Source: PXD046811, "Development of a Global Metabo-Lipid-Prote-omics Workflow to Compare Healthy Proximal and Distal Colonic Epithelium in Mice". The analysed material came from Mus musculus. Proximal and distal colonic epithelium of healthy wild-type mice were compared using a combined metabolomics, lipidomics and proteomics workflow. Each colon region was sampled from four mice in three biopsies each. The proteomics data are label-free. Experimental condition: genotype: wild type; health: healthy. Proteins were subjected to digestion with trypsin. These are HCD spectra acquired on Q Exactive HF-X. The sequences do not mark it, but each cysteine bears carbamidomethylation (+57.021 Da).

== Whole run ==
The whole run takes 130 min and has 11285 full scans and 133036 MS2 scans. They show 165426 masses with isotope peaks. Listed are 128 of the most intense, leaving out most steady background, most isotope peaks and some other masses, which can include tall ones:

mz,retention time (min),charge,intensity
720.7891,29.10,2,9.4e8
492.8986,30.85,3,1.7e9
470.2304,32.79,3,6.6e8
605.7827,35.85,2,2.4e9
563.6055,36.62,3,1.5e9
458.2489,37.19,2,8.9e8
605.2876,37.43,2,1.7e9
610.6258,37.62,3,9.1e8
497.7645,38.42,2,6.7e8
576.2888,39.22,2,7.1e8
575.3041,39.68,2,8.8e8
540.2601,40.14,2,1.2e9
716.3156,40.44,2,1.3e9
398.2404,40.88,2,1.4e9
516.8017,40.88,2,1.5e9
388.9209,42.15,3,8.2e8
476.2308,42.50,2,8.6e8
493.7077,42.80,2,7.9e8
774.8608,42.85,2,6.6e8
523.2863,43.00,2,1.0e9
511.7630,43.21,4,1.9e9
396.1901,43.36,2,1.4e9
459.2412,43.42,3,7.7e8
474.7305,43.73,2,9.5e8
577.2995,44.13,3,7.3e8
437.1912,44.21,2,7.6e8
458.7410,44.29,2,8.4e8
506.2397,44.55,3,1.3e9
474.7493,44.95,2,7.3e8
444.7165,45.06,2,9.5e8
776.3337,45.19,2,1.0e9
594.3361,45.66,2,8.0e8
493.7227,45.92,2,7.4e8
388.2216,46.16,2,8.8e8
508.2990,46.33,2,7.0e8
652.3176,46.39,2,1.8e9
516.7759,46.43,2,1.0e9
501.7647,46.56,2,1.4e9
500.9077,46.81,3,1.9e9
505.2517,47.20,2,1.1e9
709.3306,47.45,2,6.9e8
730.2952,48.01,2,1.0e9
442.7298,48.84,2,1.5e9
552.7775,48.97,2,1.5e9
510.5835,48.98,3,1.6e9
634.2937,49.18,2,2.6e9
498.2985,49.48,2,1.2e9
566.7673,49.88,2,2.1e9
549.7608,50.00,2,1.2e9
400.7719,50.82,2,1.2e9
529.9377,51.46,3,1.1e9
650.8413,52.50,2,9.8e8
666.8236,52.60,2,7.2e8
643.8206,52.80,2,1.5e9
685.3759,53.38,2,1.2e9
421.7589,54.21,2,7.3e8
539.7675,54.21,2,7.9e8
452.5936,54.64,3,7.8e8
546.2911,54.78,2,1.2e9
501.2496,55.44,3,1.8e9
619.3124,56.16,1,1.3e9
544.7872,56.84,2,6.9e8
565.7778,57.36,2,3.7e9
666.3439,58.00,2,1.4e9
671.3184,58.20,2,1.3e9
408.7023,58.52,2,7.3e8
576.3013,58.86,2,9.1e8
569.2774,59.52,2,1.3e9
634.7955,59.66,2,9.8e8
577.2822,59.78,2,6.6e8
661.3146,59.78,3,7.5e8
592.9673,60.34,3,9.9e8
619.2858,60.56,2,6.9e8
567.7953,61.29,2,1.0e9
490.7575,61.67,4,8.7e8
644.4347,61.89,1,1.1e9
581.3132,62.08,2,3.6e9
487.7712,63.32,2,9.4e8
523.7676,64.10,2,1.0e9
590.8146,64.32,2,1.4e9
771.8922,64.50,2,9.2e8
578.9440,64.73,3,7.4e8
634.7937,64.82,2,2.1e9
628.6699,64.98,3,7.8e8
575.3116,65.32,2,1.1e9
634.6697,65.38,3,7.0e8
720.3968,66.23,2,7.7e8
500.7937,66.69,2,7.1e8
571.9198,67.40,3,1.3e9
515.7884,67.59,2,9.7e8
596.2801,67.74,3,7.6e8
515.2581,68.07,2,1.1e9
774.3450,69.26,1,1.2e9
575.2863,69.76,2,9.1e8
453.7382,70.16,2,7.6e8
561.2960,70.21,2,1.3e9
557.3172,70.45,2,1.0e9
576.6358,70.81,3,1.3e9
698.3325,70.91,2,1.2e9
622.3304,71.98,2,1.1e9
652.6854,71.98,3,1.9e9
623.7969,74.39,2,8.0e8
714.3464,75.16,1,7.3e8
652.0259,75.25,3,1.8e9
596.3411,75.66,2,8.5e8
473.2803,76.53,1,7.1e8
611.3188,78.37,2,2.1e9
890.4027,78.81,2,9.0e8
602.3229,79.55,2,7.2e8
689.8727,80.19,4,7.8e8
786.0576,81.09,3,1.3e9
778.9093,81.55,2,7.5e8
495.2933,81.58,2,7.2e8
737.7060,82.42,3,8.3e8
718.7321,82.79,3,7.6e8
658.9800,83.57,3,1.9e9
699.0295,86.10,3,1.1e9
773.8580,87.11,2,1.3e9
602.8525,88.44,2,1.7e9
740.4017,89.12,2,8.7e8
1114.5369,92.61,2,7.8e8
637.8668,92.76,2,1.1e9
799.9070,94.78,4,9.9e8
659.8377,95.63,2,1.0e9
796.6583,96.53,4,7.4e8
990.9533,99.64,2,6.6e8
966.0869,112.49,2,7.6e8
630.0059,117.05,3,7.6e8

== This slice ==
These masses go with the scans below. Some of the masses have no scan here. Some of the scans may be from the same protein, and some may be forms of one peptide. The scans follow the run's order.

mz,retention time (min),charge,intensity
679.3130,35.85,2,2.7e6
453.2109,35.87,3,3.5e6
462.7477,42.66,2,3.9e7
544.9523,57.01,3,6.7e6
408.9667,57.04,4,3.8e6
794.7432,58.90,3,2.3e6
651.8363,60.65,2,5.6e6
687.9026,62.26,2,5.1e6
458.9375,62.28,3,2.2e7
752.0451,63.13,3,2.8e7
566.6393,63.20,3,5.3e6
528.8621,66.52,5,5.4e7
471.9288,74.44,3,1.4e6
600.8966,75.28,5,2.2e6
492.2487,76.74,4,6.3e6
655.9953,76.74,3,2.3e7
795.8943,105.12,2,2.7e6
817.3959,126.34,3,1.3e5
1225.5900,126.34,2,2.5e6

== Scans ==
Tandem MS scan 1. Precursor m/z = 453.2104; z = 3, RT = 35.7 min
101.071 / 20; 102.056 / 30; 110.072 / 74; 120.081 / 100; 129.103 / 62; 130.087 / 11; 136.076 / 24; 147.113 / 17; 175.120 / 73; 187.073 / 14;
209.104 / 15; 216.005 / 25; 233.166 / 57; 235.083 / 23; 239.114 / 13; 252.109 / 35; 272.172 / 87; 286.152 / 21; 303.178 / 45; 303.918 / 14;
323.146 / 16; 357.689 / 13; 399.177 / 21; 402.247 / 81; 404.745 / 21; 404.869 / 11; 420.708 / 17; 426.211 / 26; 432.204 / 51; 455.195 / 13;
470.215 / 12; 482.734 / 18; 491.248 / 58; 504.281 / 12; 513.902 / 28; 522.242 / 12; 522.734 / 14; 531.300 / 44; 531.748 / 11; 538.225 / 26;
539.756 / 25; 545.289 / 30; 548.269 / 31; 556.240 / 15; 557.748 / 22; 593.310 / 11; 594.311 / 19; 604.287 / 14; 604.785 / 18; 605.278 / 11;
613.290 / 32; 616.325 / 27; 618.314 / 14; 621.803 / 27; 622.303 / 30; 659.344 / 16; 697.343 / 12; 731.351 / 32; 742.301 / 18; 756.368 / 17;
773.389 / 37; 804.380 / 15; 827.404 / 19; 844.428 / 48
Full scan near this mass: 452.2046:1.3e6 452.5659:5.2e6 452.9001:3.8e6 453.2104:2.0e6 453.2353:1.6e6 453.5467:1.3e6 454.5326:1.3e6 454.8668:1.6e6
Assignment: HTSETADALCPR (99%)
Peaks accounted for: 272.172 (y2), 110.072 (H immonium), 175.120 (y1), 432.204 (y3), 731.351 (y6), 102.056 (E immonium), 545.289 (y4), 616.325 (y5), 538.225 (b5-H2O), 742.301 (b7), 556.240 (b5), 239.114 (b2), 455.195 (b4)
Probable second peptide in the scan: LFNHANQEVQR [z=3] - 303.178 (y2), 402.247 (y3), 697.343 (b6), 773.389 (y6), 844.428 (y7)

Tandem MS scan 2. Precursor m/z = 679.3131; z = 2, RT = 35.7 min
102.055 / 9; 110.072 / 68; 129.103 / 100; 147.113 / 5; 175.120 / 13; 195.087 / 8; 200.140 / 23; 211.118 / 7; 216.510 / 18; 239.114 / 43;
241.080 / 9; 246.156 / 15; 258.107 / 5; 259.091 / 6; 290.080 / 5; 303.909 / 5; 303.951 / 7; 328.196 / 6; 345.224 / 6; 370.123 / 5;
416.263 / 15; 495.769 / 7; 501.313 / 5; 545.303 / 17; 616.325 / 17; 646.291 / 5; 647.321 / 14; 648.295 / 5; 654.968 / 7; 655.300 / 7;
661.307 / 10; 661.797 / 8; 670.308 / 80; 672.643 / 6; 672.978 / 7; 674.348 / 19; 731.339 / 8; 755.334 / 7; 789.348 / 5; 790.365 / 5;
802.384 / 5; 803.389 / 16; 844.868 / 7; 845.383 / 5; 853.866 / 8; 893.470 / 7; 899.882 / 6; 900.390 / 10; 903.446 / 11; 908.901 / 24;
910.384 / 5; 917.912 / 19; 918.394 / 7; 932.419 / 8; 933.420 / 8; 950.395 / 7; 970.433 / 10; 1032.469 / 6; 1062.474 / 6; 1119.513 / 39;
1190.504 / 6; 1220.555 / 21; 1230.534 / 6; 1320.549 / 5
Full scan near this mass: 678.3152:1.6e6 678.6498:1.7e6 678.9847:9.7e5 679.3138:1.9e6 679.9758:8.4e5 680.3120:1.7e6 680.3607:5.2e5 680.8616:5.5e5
The same neutral mass as scan 1, in a different charge state and at about the same time. Shared peaks include that scan's b2, y1, y5 and y6.
Assignment: HTSETADALCPR (99%)
Peaks accounted for: 670.308 (p-H2O^2), 110.072 (H immonium), 239.114 (b2), 1119.513 (y10), 1220.555 (y11), 616.325 (y5), 175.120 (y1), 903.446 (y8), 102.055 (E immonium), 731.339 (y6), 211.118 (a2), 1032.469 (y9), 802.384 (y7), 258.107 (int(ADA))
Probable second peptide in the scan: AKQEEKEEEEEEEAVAR [z=3] - 200.140 (b2), 246.156 (y2), 328.196 (b3), 345.224 (y3), 416.263 (y4), 545.303 (y5), 674.348 (y6), 803.389 (y7)

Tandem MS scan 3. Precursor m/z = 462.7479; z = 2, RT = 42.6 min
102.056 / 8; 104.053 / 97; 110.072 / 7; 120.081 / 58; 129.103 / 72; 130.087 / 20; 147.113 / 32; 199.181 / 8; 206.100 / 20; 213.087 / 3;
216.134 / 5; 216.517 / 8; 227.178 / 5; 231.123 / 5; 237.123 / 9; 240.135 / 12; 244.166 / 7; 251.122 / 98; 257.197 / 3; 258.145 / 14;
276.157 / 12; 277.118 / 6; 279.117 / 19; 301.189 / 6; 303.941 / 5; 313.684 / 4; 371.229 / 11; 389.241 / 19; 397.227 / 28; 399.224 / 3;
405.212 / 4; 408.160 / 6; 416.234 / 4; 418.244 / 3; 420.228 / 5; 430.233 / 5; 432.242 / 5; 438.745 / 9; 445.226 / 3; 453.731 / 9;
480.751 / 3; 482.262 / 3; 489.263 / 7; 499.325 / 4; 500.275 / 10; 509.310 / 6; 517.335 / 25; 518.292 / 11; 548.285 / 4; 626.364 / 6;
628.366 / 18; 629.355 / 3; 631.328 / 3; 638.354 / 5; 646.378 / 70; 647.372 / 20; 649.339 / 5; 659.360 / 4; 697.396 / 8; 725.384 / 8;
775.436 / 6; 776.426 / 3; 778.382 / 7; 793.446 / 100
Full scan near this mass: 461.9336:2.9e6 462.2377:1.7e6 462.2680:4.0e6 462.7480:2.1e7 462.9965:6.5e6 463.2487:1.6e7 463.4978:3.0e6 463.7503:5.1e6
Assignment: MFEKLEK (99%)
Peaks accounted for: 793.446 (y6), 251.122 (a2), 104.053 (M immonium), 129.103 (y1-H2O), 646.378 (y5), 120.081 (F immonium), 147.113 (y1), 397.227 (y6^2), 517.335 (y4), 130.087 (y1-NH3), 279.117 (b2), 389.241 (y3), 628.366 (y5-H2O), 258.145 (y2-H2O), 276.157 (y2), 371.229 (y3-H2O), 500.275 (int(EKLE)), 102.056 (E immonium), 778.382 (b6), 277.118 (int(FE)), 775.436 (y6-H2O), 408.160 (b3), 649.339 (b5), 499.325 (y4-H2O), 405.212 (int(FEK)), 629.355 (y5-NH3), 631.328 (b5-H2O), 776.426 (y6-NH3)

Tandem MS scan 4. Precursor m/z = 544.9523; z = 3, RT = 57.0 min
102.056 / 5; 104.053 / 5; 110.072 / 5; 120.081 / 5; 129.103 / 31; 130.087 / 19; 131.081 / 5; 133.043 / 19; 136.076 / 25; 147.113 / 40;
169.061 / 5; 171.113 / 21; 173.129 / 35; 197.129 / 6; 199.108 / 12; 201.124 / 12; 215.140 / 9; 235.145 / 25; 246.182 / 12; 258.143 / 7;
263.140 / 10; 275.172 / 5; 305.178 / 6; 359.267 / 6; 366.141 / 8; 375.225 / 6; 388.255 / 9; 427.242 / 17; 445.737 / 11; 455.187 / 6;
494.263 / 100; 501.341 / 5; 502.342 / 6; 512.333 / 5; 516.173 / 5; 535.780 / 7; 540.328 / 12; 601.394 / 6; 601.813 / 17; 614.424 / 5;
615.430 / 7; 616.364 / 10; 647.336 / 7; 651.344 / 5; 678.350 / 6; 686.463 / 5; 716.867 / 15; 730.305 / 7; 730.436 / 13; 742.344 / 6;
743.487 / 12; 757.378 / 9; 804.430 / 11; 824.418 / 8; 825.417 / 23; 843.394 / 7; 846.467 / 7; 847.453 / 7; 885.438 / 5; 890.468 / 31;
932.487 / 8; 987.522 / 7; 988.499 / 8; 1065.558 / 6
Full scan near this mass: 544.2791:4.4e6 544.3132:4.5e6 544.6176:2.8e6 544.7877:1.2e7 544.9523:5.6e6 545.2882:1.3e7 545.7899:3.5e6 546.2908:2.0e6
Assignment: TVMVHGFTLGEKGEK (90%) or RAAQLCGAGMAAVVEK isolated at M+1 (5%)
More than one sequence is compatible with the scan.
Fragments explained for the first candidate: 147.113 (y1), 173.129 (a2), 129.103 (y1-H2O), 130.087 (y1-NH3), 601.813 (y11^2), 716.867 (y13^2), 201.124 (b2), 258.143 (y2-H2O), 647.336 (y6), 1065.558 (y10), 651.344 (y12^2), 110.072 (H immonium), 120.081 (F immonium), 102.056 (E immonium), 104.053 (M immonium)
Probable second peptide in the scan: TPCEEILVK [z=2] - 199.108 (b2), 246.182 (y2), 359.267 (y3), 601.394 (y5), 730.305 (b6), 730.436 (y6), 843.394 (b7), 890.468 (y7), 987.522 (y8)

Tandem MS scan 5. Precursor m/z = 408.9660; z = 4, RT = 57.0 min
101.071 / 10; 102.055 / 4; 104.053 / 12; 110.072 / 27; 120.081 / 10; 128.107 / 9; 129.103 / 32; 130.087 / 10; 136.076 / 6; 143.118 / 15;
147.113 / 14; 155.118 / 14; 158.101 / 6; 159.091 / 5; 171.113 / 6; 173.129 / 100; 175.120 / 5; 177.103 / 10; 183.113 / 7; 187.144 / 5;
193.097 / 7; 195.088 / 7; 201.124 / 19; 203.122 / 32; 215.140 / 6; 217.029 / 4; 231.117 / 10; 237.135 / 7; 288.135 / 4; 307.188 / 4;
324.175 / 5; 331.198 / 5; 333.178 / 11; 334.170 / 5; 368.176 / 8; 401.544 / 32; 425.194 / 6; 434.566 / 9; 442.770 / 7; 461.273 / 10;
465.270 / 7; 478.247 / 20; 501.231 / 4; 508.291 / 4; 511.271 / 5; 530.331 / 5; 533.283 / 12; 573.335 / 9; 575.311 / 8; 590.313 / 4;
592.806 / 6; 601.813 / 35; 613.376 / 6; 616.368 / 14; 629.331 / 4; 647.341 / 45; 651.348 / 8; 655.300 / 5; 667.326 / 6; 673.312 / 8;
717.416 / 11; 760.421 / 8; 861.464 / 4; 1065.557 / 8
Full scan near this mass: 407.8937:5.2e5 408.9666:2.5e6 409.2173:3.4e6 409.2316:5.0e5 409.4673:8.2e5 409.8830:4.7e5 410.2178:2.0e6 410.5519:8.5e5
Same neutral mass as scan 4, in a different charge state and at about the same time. Recurring here: that scan's b2, y1, y6, y10, y11^2 and y12^2.
Assignment: TVMVHGFTLGEKGEK (99%)
Peaks accounted for: 173.129 (a2), 647.341 (y6), 601.813 (y11^2), 129.103 (y1-H2O), 203.122 (int(VM-CO)), 401.544 (y11^3), 110.072 (H immonium), 478.247 (y13^3), 201.124 (b2), 143.118 (int(LG-CO)), 147.113 (y1), 533.283 (y10^2), 104.053 (M immonium), 333.178 (y3), 120.081 (F immonium), 461.273 (y4), 231.117 (int(VM)), 130.087 (y1-NH3), 434.566 (y12^3), 651.348 (y12^2), 1065.557 (y10), 368.176 (int(MVH)), 760.421 (y7), 195.088 (int(HG)), 237.135 (int(VH)), 183.113 (b2-H2O), 171.113 (int(LG)), 592.806 (y11-H2O^2), 215.140 (int(TL)), 425.194 (int(MVHG)), 324.175 (y6^2), 511.271 (y14^3), 187.144 (int(TL-CO)), 629.331 (y6-H2O), 861.464 (y8), 102.055 (E immonium), 590.313 (y5)

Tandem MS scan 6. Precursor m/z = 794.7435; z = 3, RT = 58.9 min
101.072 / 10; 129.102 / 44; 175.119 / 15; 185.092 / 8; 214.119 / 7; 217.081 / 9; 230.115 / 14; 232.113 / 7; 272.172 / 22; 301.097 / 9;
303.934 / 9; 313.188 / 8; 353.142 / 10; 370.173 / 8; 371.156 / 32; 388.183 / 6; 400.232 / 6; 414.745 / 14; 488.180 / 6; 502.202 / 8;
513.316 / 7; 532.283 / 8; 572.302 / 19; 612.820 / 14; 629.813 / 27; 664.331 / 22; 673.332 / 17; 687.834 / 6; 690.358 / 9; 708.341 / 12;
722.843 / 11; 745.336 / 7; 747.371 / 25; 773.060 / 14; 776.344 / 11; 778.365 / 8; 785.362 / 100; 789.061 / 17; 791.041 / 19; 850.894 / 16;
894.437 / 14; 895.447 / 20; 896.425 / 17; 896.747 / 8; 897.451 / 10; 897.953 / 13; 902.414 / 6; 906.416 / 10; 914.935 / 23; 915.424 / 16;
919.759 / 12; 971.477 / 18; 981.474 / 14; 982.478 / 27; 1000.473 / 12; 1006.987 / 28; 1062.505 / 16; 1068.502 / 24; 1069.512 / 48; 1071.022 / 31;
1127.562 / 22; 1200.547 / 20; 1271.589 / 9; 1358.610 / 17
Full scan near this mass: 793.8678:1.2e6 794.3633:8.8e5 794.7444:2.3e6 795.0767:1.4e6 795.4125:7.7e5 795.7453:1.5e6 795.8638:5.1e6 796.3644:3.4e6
Assignment: KIQALQQQADDAEDRAQGLQR (99%)
Peaks accounted for: 1071.022 (y19^2), 1006.987 (y18^2), 629.813 (y11^2), 914.935 (y16^2), 1127.562 (y20^2), 572.302 (y10^2), 971.477 (y17^2), 789.061 (p-NH3^3), 1062.505 (y19-NH3^2), 850.894 (y15^2), 175.119 (y1), 414.745 (y7^2), 722.843 (y13^2), 906.416 (y16-NH3^2), 101.072 (Q immonium), 778.365 (y14-NH3^2), 313.188 (int(IQA))
Probable second peptide in the scan: QTSAMSSFGGTGGGSVR [z=2] - 230.115 (b2), 388.183 (b4), 532.283 (y6), 690.358 (y8), 747.371 (y9), 981.474 (y11), 1068.502 (y12)

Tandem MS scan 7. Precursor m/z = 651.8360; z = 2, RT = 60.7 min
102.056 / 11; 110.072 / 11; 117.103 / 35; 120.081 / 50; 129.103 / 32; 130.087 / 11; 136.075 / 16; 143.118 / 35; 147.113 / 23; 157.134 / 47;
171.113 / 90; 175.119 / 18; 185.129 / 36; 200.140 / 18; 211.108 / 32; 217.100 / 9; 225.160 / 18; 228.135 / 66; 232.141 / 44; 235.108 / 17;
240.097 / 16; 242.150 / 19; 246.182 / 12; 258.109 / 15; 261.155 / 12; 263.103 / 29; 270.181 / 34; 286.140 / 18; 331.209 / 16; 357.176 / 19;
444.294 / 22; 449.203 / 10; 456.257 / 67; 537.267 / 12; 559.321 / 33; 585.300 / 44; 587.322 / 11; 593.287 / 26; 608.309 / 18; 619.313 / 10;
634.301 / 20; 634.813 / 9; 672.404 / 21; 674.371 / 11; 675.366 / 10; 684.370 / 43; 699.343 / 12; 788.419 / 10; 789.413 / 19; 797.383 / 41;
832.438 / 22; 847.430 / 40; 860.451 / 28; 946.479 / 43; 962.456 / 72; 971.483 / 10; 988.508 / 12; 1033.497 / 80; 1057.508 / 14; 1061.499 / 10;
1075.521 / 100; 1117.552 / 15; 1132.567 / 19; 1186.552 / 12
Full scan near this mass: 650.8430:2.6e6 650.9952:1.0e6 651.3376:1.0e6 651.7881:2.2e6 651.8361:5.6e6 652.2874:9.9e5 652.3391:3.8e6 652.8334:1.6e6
Assignment: VAVADYVEPSPR (99%)
Peaks accounted for: 171.113 (b2), 1033.497 (y9), 962.456 (y8), 456.257 (y4), 585.300 (y5), 684.370 (y6), 143.118 (a2), 270.181 (b3), 242.150 (int(AVA)), 1132.567 (y10), 286.140 (int(VAD)), 175.119 (y1), 136.075 (Y immonium), 102.056 (E immonium), 449.203 (int(VADY)), 619.313 (b6)
Probable second peptide in the scan: VQENCIDLVGR [z=2] - 228.135 (b2), 232.141 (y2), 331.209 (y3), 357.176 (b3), 444.294 (y4), 559.321 (y5), 672.404 (y6), 832.438 (y7), 946.479 (y8), 1075.521 (y9)

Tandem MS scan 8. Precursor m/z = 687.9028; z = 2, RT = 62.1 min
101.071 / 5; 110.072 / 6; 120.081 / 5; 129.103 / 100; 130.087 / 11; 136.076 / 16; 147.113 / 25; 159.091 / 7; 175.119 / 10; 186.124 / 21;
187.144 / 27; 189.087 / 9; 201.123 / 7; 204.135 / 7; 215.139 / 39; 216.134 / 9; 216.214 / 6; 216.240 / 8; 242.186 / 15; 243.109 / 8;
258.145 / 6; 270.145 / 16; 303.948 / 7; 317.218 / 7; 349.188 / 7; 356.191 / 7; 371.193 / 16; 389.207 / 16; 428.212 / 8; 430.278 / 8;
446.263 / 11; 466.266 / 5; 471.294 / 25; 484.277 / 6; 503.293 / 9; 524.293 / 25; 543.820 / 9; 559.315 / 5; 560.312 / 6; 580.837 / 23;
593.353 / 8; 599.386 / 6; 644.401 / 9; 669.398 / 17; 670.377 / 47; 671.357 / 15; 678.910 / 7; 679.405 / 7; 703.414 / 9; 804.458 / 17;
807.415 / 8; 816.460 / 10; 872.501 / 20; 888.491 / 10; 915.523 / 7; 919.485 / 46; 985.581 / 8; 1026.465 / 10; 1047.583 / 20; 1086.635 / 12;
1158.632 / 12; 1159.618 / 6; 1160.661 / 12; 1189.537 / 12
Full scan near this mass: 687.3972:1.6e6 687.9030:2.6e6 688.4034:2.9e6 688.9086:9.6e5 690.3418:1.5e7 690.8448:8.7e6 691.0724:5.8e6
Assignment: TLLKDTTVTGLGR (99%)
Peaks accounted for: 919.485 (y9), 215.139 (b2), 187.144 (a2), 524.293 (y10^2), 580.837 (y11^2), 872.501 (b8), 1047.583 (y10), 804.458 (y8), 1160.661 (y11), 175.119 (y1), 503.293 (y5), 703.414 (y7), 258.145 (int(VTG))
Probable second peptide in the scan: STVTLSWKPVQK [z=2] - 147.113 (y1), 189.087 (b2), 471.294 (y4), 599.386 (y5), 985.581 (y8), 1086.635 (y9)

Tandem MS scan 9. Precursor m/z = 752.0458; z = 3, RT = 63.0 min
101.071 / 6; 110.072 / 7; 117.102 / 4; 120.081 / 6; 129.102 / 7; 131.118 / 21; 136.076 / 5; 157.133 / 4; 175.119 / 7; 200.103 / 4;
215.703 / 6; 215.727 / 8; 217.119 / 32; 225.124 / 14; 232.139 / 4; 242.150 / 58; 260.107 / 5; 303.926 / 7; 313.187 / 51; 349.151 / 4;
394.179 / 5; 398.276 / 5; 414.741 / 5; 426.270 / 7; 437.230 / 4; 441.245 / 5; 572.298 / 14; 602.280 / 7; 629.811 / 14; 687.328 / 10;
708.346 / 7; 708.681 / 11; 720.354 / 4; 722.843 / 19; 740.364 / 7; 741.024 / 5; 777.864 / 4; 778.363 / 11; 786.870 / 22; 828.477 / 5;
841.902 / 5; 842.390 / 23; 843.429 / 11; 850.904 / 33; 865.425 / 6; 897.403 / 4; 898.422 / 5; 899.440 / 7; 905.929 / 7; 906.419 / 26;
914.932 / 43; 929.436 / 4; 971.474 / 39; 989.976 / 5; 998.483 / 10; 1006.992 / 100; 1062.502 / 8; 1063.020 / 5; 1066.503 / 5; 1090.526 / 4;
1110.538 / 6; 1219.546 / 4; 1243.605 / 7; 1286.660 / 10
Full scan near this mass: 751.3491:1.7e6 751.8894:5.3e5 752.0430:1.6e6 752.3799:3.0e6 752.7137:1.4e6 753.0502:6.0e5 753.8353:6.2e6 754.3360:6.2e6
Relative to scan 6, this peptide measures about 128.09 Da lighter. Recurring here: scan 6's y7^2, y10^2, y11^2, y13^2, y15^2, y16^2, y17^2 and y18^2.
Assignment: IQALQQQADDAEDRAQGLQR (99%)
Peaks accounted for: 1006.992 (y18^2), 242.150 (b2), 313.187 (b3), 914.932 (y16^2), 971.474 (y17^2), 850.904 (y15^2), 906.419 (y16-NH3^2), 842.390 (y15-NH3^2), 786.870 (y14^2), 722.843 (y13^2), 572.298 (y10^2), 629.811 (y11^2), 225.124 (b2-NH3), 778.363 (y14-NH3^2), 998.483 (y18-NH3^2), 687.328 (y12^2), 1062.502 (y19-NH3^2), 175.119 (y1), 905.929 (y16-H2O^2), 426.270 (b4), 101.071 (Q immonium), 841.902 (y15-H2O^2), 828.477 (y7), 414.741 (y7^2), 441.245 (int(QALQ)), 398.276 (a4), 777.864 (y14-H2O^2), 200.103 (int(QA))

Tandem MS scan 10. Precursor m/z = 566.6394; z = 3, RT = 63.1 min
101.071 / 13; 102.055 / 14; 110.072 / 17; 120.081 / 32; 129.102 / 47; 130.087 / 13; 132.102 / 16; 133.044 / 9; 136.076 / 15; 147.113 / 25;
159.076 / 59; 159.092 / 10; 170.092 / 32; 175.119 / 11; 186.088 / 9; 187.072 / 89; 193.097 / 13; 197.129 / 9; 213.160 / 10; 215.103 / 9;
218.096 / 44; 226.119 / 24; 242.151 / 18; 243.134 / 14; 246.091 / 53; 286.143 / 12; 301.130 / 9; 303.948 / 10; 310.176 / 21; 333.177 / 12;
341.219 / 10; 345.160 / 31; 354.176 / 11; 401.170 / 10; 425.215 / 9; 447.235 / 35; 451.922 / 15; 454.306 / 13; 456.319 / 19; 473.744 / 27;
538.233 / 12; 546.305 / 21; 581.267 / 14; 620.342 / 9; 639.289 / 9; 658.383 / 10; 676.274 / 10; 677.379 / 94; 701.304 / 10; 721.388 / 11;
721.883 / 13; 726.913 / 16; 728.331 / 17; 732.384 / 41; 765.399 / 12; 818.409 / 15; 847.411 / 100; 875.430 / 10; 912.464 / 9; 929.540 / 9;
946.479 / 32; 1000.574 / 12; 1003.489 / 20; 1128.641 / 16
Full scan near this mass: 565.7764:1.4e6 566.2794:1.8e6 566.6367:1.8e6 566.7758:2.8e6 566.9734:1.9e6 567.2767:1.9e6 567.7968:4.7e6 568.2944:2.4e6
Assignment: NMVPQQALVIRDGEK (99%)
Peaks accounted for: 677.379 (y12^2), 246.091 (b2), 129.102 (y1-H2O), 218.096 (a2), 345.160 (b3), 147.113 (y1), 726.913 (y13^2), 1128.641 (y10), 451.922 (y12^3), 102.055 (E immonium), 101.071 (Q immonium), 130.087 (y1-NH3), 333.177 (y3), 1000.574 (y9), 354.176 (int(PQQ)), 620.342 (y11-NH3^2), 929.540 (y8), 425.215 (int(PQQA))

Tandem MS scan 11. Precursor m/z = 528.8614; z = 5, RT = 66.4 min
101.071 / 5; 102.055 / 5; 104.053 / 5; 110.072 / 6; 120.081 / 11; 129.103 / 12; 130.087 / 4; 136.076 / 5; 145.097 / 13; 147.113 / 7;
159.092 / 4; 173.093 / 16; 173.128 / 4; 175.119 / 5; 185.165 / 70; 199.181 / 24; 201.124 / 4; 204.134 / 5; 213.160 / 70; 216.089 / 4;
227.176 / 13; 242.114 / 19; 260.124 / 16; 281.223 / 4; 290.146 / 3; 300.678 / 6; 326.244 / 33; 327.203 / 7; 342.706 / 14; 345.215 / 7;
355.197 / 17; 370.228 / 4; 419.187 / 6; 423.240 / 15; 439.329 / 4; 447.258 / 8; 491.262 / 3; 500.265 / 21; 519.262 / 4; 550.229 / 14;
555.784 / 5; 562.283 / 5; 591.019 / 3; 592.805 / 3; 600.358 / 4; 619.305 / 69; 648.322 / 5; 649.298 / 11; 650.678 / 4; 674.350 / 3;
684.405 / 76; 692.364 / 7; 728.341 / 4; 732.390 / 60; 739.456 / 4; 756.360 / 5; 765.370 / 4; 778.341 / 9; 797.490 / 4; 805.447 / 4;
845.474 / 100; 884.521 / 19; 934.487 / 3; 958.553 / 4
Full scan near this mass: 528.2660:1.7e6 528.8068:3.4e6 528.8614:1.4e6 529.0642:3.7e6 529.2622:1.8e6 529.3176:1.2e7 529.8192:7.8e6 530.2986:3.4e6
Assignment: no reliable match
Part of the spectrum fits: VIILGDSGVGK [z=2] - 147.113 (y1), 204.134 (y2), 213.160 (b2), 326.244 (b3), 439.329 (b4), 447.258 (y5), 562.283 (y6), 619.305 (y7), 732.390 (y8), 845.474 (y9), 958.553 (y10)

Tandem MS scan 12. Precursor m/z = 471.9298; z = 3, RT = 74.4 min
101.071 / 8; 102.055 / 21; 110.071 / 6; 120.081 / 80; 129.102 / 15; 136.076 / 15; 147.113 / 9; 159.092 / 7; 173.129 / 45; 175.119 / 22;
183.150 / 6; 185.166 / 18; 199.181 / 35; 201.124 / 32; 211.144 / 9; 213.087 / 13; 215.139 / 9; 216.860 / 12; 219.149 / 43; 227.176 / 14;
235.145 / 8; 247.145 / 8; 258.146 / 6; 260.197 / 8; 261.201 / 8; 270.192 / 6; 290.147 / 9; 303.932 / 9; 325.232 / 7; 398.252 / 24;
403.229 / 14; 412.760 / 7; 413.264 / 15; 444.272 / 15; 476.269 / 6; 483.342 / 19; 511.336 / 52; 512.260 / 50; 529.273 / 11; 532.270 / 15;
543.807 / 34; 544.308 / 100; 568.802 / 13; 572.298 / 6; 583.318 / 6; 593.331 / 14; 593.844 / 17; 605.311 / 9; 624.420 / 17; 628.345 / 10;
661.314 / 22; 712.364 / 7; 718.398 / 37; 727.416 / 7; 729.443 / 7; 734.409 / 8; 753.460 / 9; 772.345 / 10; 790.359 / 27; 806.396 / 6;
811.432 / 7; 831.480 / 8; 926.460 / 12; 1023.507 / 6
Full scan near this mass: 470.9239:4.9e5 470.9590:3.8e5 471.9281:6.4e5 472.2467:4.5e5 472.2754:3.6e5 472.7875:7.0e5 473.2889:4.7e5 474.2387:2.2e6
Assignment: RIQLLEEELDR (99%)
Peaks accounted for: 511.336 (b4), 790.359 (y6), 398.252 (b3), 661.314 (y5), 175.119 (y1), 102.055 (E immonium), 483.342 (a4), 624.420 (b5), 532.270 (y4), 403.229 (y3), 772.345 (y6-H2O), 753.460 (b6), 290.147 (y2), 101.071 (Q immonium), 270.192 (b2)

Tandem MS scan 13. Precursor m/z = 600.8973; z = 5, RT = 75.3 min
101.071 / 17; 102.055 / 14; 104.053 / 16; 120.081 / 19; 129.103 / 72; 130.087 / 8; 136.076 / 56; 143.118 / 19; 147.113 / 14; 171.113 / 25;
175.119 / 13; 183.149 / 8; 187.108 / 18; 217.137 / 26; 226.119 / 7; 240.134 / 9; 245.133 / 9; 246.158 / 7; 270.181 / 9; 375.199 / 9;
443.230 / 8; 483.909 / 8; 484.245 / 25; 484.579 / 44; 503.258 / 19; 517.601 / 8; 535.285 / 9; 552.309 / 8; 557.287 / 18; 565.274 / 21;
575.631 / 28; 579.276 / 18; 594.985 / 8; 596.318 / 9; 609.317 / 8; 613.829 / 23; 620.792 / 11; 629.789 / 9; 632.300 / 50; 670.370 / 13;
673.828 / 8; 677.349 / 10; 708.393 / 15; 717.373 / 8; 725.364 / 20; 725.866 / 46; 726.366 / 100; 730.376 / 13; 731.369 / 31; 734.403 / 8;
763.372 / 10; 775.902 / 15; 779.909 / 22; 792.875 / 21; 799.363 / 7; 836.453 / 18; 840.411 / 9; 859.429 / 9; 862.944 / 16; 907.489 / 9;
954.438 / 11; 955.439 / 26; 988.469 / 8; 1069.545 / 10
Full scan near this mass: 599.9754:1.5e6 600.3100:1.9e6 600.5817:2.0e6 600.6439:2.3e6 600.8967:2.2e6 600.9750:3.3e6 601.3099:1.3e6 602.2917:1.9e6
Assignment: KYESAYGTQFTPCQLLLDHANNSSKK (90%)
Peaks accounted for: 129.103 (y1-H2O), 136.076 (Y immonium), 731.369 (y7-NH3), 575.631 (y15^3), 613.829 (y11^2), 120.081 (F immonium), 579.276 (b5), 557.287 (y10^2), 101.071 (Q immonium), 862.944 (y15^2), 147.113 (y1), 102.055 (E immonium), 670.370 (y12^2), 629.789 (b11-H2O^2), 443.230 (y8^2), 130.087 (y1-NH3), 609.317 (y16^3), 734.403 (y13^2), 799.363 (b7)

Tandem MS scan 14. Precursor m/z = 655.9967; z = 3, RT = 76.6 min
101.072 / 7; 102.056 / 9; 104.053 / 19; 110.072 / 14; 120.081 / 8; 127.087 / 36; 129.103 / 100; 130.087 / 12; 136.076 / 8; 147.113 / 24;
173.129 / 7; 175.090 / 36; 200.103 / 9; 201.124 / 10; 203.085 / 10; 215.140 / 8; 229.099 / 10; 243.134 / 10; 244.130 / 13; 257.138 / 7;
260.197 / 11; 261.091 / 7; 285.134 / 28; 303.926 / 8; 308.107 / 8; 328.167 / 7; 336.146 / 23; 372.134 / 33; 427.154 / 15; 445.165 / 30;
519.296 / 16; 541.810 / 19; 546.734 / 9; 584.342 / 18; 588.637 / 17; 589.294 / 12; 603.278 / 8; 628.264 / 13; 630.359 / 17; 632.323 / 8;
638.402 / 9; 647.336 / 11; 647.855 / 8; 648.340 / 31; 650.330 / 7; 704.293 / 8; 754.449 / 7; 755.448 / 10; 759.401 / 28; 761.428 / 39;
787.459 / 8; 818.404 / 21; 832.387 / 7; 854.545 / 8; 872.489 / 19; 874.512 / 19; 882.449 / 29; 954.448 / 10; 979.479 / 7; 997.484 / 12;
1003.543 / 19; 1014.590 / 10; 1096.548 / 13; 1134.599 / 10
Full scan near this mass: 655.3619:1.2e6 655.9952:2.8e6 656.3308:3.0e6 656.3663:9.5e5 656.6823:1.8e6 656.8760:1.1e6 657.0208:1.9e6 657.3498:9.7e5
Assignment: AMKDEEKMEILEMQLK (99%)
Peaks accounted for: 129.103 (y1-H2O), 761.428 (y6), 175.090 (a2), 648.340 (y5), 882.449 (y14^2), 147.113 (y1), 818.404 (y13^2), 874.512 (y7), 1003.543 (y8), 104.053 (M immonium), 588.637 (y14^3), 519.296 (y4), 130.087 (y1-NH3), 260.197 (y2), 203.085 (b2), 1134.599 (y9), 546.734 (b9^2), 102.056 (E immonium), 704.293 (b6), 603.278 (b10^2), 101.072 (Q immonium), 832.387 (b7)

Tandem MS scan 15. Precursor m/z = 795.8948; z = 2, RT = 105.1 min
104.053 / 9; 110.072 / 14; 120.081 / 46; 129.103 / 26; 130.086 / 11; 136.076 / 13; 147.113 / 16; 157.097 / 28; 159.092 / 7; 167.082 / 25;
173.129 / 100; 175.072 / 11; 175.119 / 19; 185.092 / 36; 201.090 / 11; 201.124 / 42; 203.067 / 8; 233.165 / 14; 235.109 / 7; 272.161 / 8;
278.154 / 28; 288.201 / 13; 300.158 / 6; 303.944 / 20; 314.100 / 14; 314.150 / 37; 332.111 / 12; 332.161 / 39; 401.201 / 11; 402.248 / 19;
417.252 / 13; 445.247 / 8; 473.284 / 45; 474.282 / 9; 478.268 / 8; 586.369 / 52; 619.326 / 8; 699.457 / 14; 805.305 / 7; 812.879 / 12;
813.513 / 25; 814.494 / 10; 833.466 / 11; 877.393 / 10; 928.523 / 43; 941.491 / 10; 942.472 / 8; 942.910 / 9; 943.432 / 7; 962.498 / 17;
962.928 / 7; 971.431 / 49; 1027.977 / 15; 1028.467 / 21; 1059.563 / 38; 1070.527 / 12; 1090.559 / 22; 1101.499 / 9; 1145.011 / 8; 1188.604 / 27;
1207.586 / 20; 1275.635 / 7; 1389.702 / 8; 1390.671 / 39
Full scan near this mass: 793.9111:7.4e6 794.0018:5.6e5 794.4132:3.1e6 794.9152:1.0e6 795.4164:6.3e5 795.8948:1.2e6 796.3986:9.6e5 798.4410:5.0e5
Assignment: SLN[Deamidated]SEMDNILANLR (99%)
Peaks accounted for: 173.129 (a2), 586.369 (y5), 473.284 (y4), 928.523 (y8), 201.124 (b2), 1390.671 (y12), 1059.563 (y9), 1188.604 (y10), 175.119 (y1), 402.248 (y3), 699.457 (y6), 314.100 (int(N[Deamidated]SE-H2O)), 288.201 (y2), 332.111 (int(N[Deamidated]SE)), 104.053 (M immonium), 1275.635 (y11)

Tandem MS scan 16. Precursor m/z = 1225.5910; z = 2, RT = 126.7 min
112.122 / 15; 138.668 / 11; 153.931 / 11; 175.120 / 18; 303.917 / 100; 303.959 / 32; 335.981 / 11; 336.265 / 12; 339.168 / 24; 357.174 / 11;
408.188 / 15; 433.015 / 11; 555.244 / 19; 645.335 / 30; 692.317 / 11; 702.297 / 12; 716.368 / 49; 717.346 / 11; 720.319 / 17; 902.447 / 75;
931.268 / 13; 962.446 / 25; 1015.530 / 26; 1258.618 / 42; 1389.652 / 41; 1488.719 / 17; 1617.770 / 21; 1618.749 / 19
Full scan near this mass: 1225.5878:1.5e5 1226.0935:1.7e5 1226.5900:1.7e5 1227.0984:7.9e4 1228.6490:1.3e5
Assignment: EVQSEFIEVMNEIWANDQIR (99%)
Peaks accounted for: 902.447 (y7), 716.368 (y6), 1258.618 (y10), 1389.652 (y11), 645.335 (y5), 1015.530 (y8), 962.446 (b8), 339.168 (b3-H2O), 1617.770 (y13), 555.244 (b5-H2O), 175.120 (y1), 720.319 (b6), 1488.719 (y12), 357.174 (b3)

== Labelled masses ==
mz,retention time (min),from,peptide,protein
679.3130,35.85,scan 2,HTSETADALCPR,Iars2
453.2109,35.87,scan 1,HTSETADALCPR,Iars2
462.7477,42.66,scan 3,MFEKLEK,Hadha
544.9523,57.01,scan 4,TVMVHGFTLGEKGEK,Iars2
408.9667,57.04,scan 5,TVMVHGFTLGEKGEK,Iars2
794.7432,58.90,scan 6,KIQALQQQADDAEDRAQGLQR,Tpm4
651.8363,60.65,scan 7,VAVADYVEPSPR,Txnrd2
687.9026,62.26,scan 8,TLLKDTTVTGLGR,Hadha
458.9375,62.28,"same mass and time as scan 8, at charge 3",TLLKDTTVTGLGR,Hadha
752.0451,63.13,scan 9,IQALQQQADDAEDRAQGLQR,Tpm4
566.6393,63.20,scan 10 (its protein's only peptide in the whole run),NMVPQQALVIRDGEK,Atp1a4 (rests on one peptide)
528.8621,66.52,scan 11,unknown,-
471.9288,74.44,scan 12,RIQLLEEELDR,Tpm4
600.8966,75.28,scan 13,KYESAYGTQFTPCQLLLDHANNSSKK,Hadha
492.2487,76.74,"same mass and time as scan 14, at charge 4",AMKDEEKMEILEMQLK,Tpm4
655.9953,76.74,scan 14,AMKDEEKMEILEMQLK,Tpm4
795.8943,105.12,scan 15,SLN[Deamidated]SEMDNILANLR,Hadha
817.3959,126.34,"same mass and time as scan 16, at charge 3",EVQSEFIEVMNEIWANDQIR,Hadha
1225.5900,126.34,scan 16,EVQSEFIEVMNEIWANDQIR,Hadha

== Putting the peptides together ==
- Scans 1, 2, 4 and 5: 2 peptides of Isoleucine--tRNA ligase, mitochondrial (Iars2, Q8BIJ6). These scans cover residues 650-664 and 993-1004 of its 1012 residues.
- Scans 3, 8, 13, 15 and 16: 5 peptides of Trifunctional enzyme subunit alpha, mitochondrial (Hadha, Q8BMS1). These scans cover residues 67-86, 126-132, 387-399, 647-660 and 735-760 of its 763 residues.
- Scans 6, 9, 12 and 14: 4 peptides of Tropomyosin alpha-4 chain (Tpm4, Q6IRU2). These scans cover residues 13-33, 55-65 and 98-113 of its 248 residues.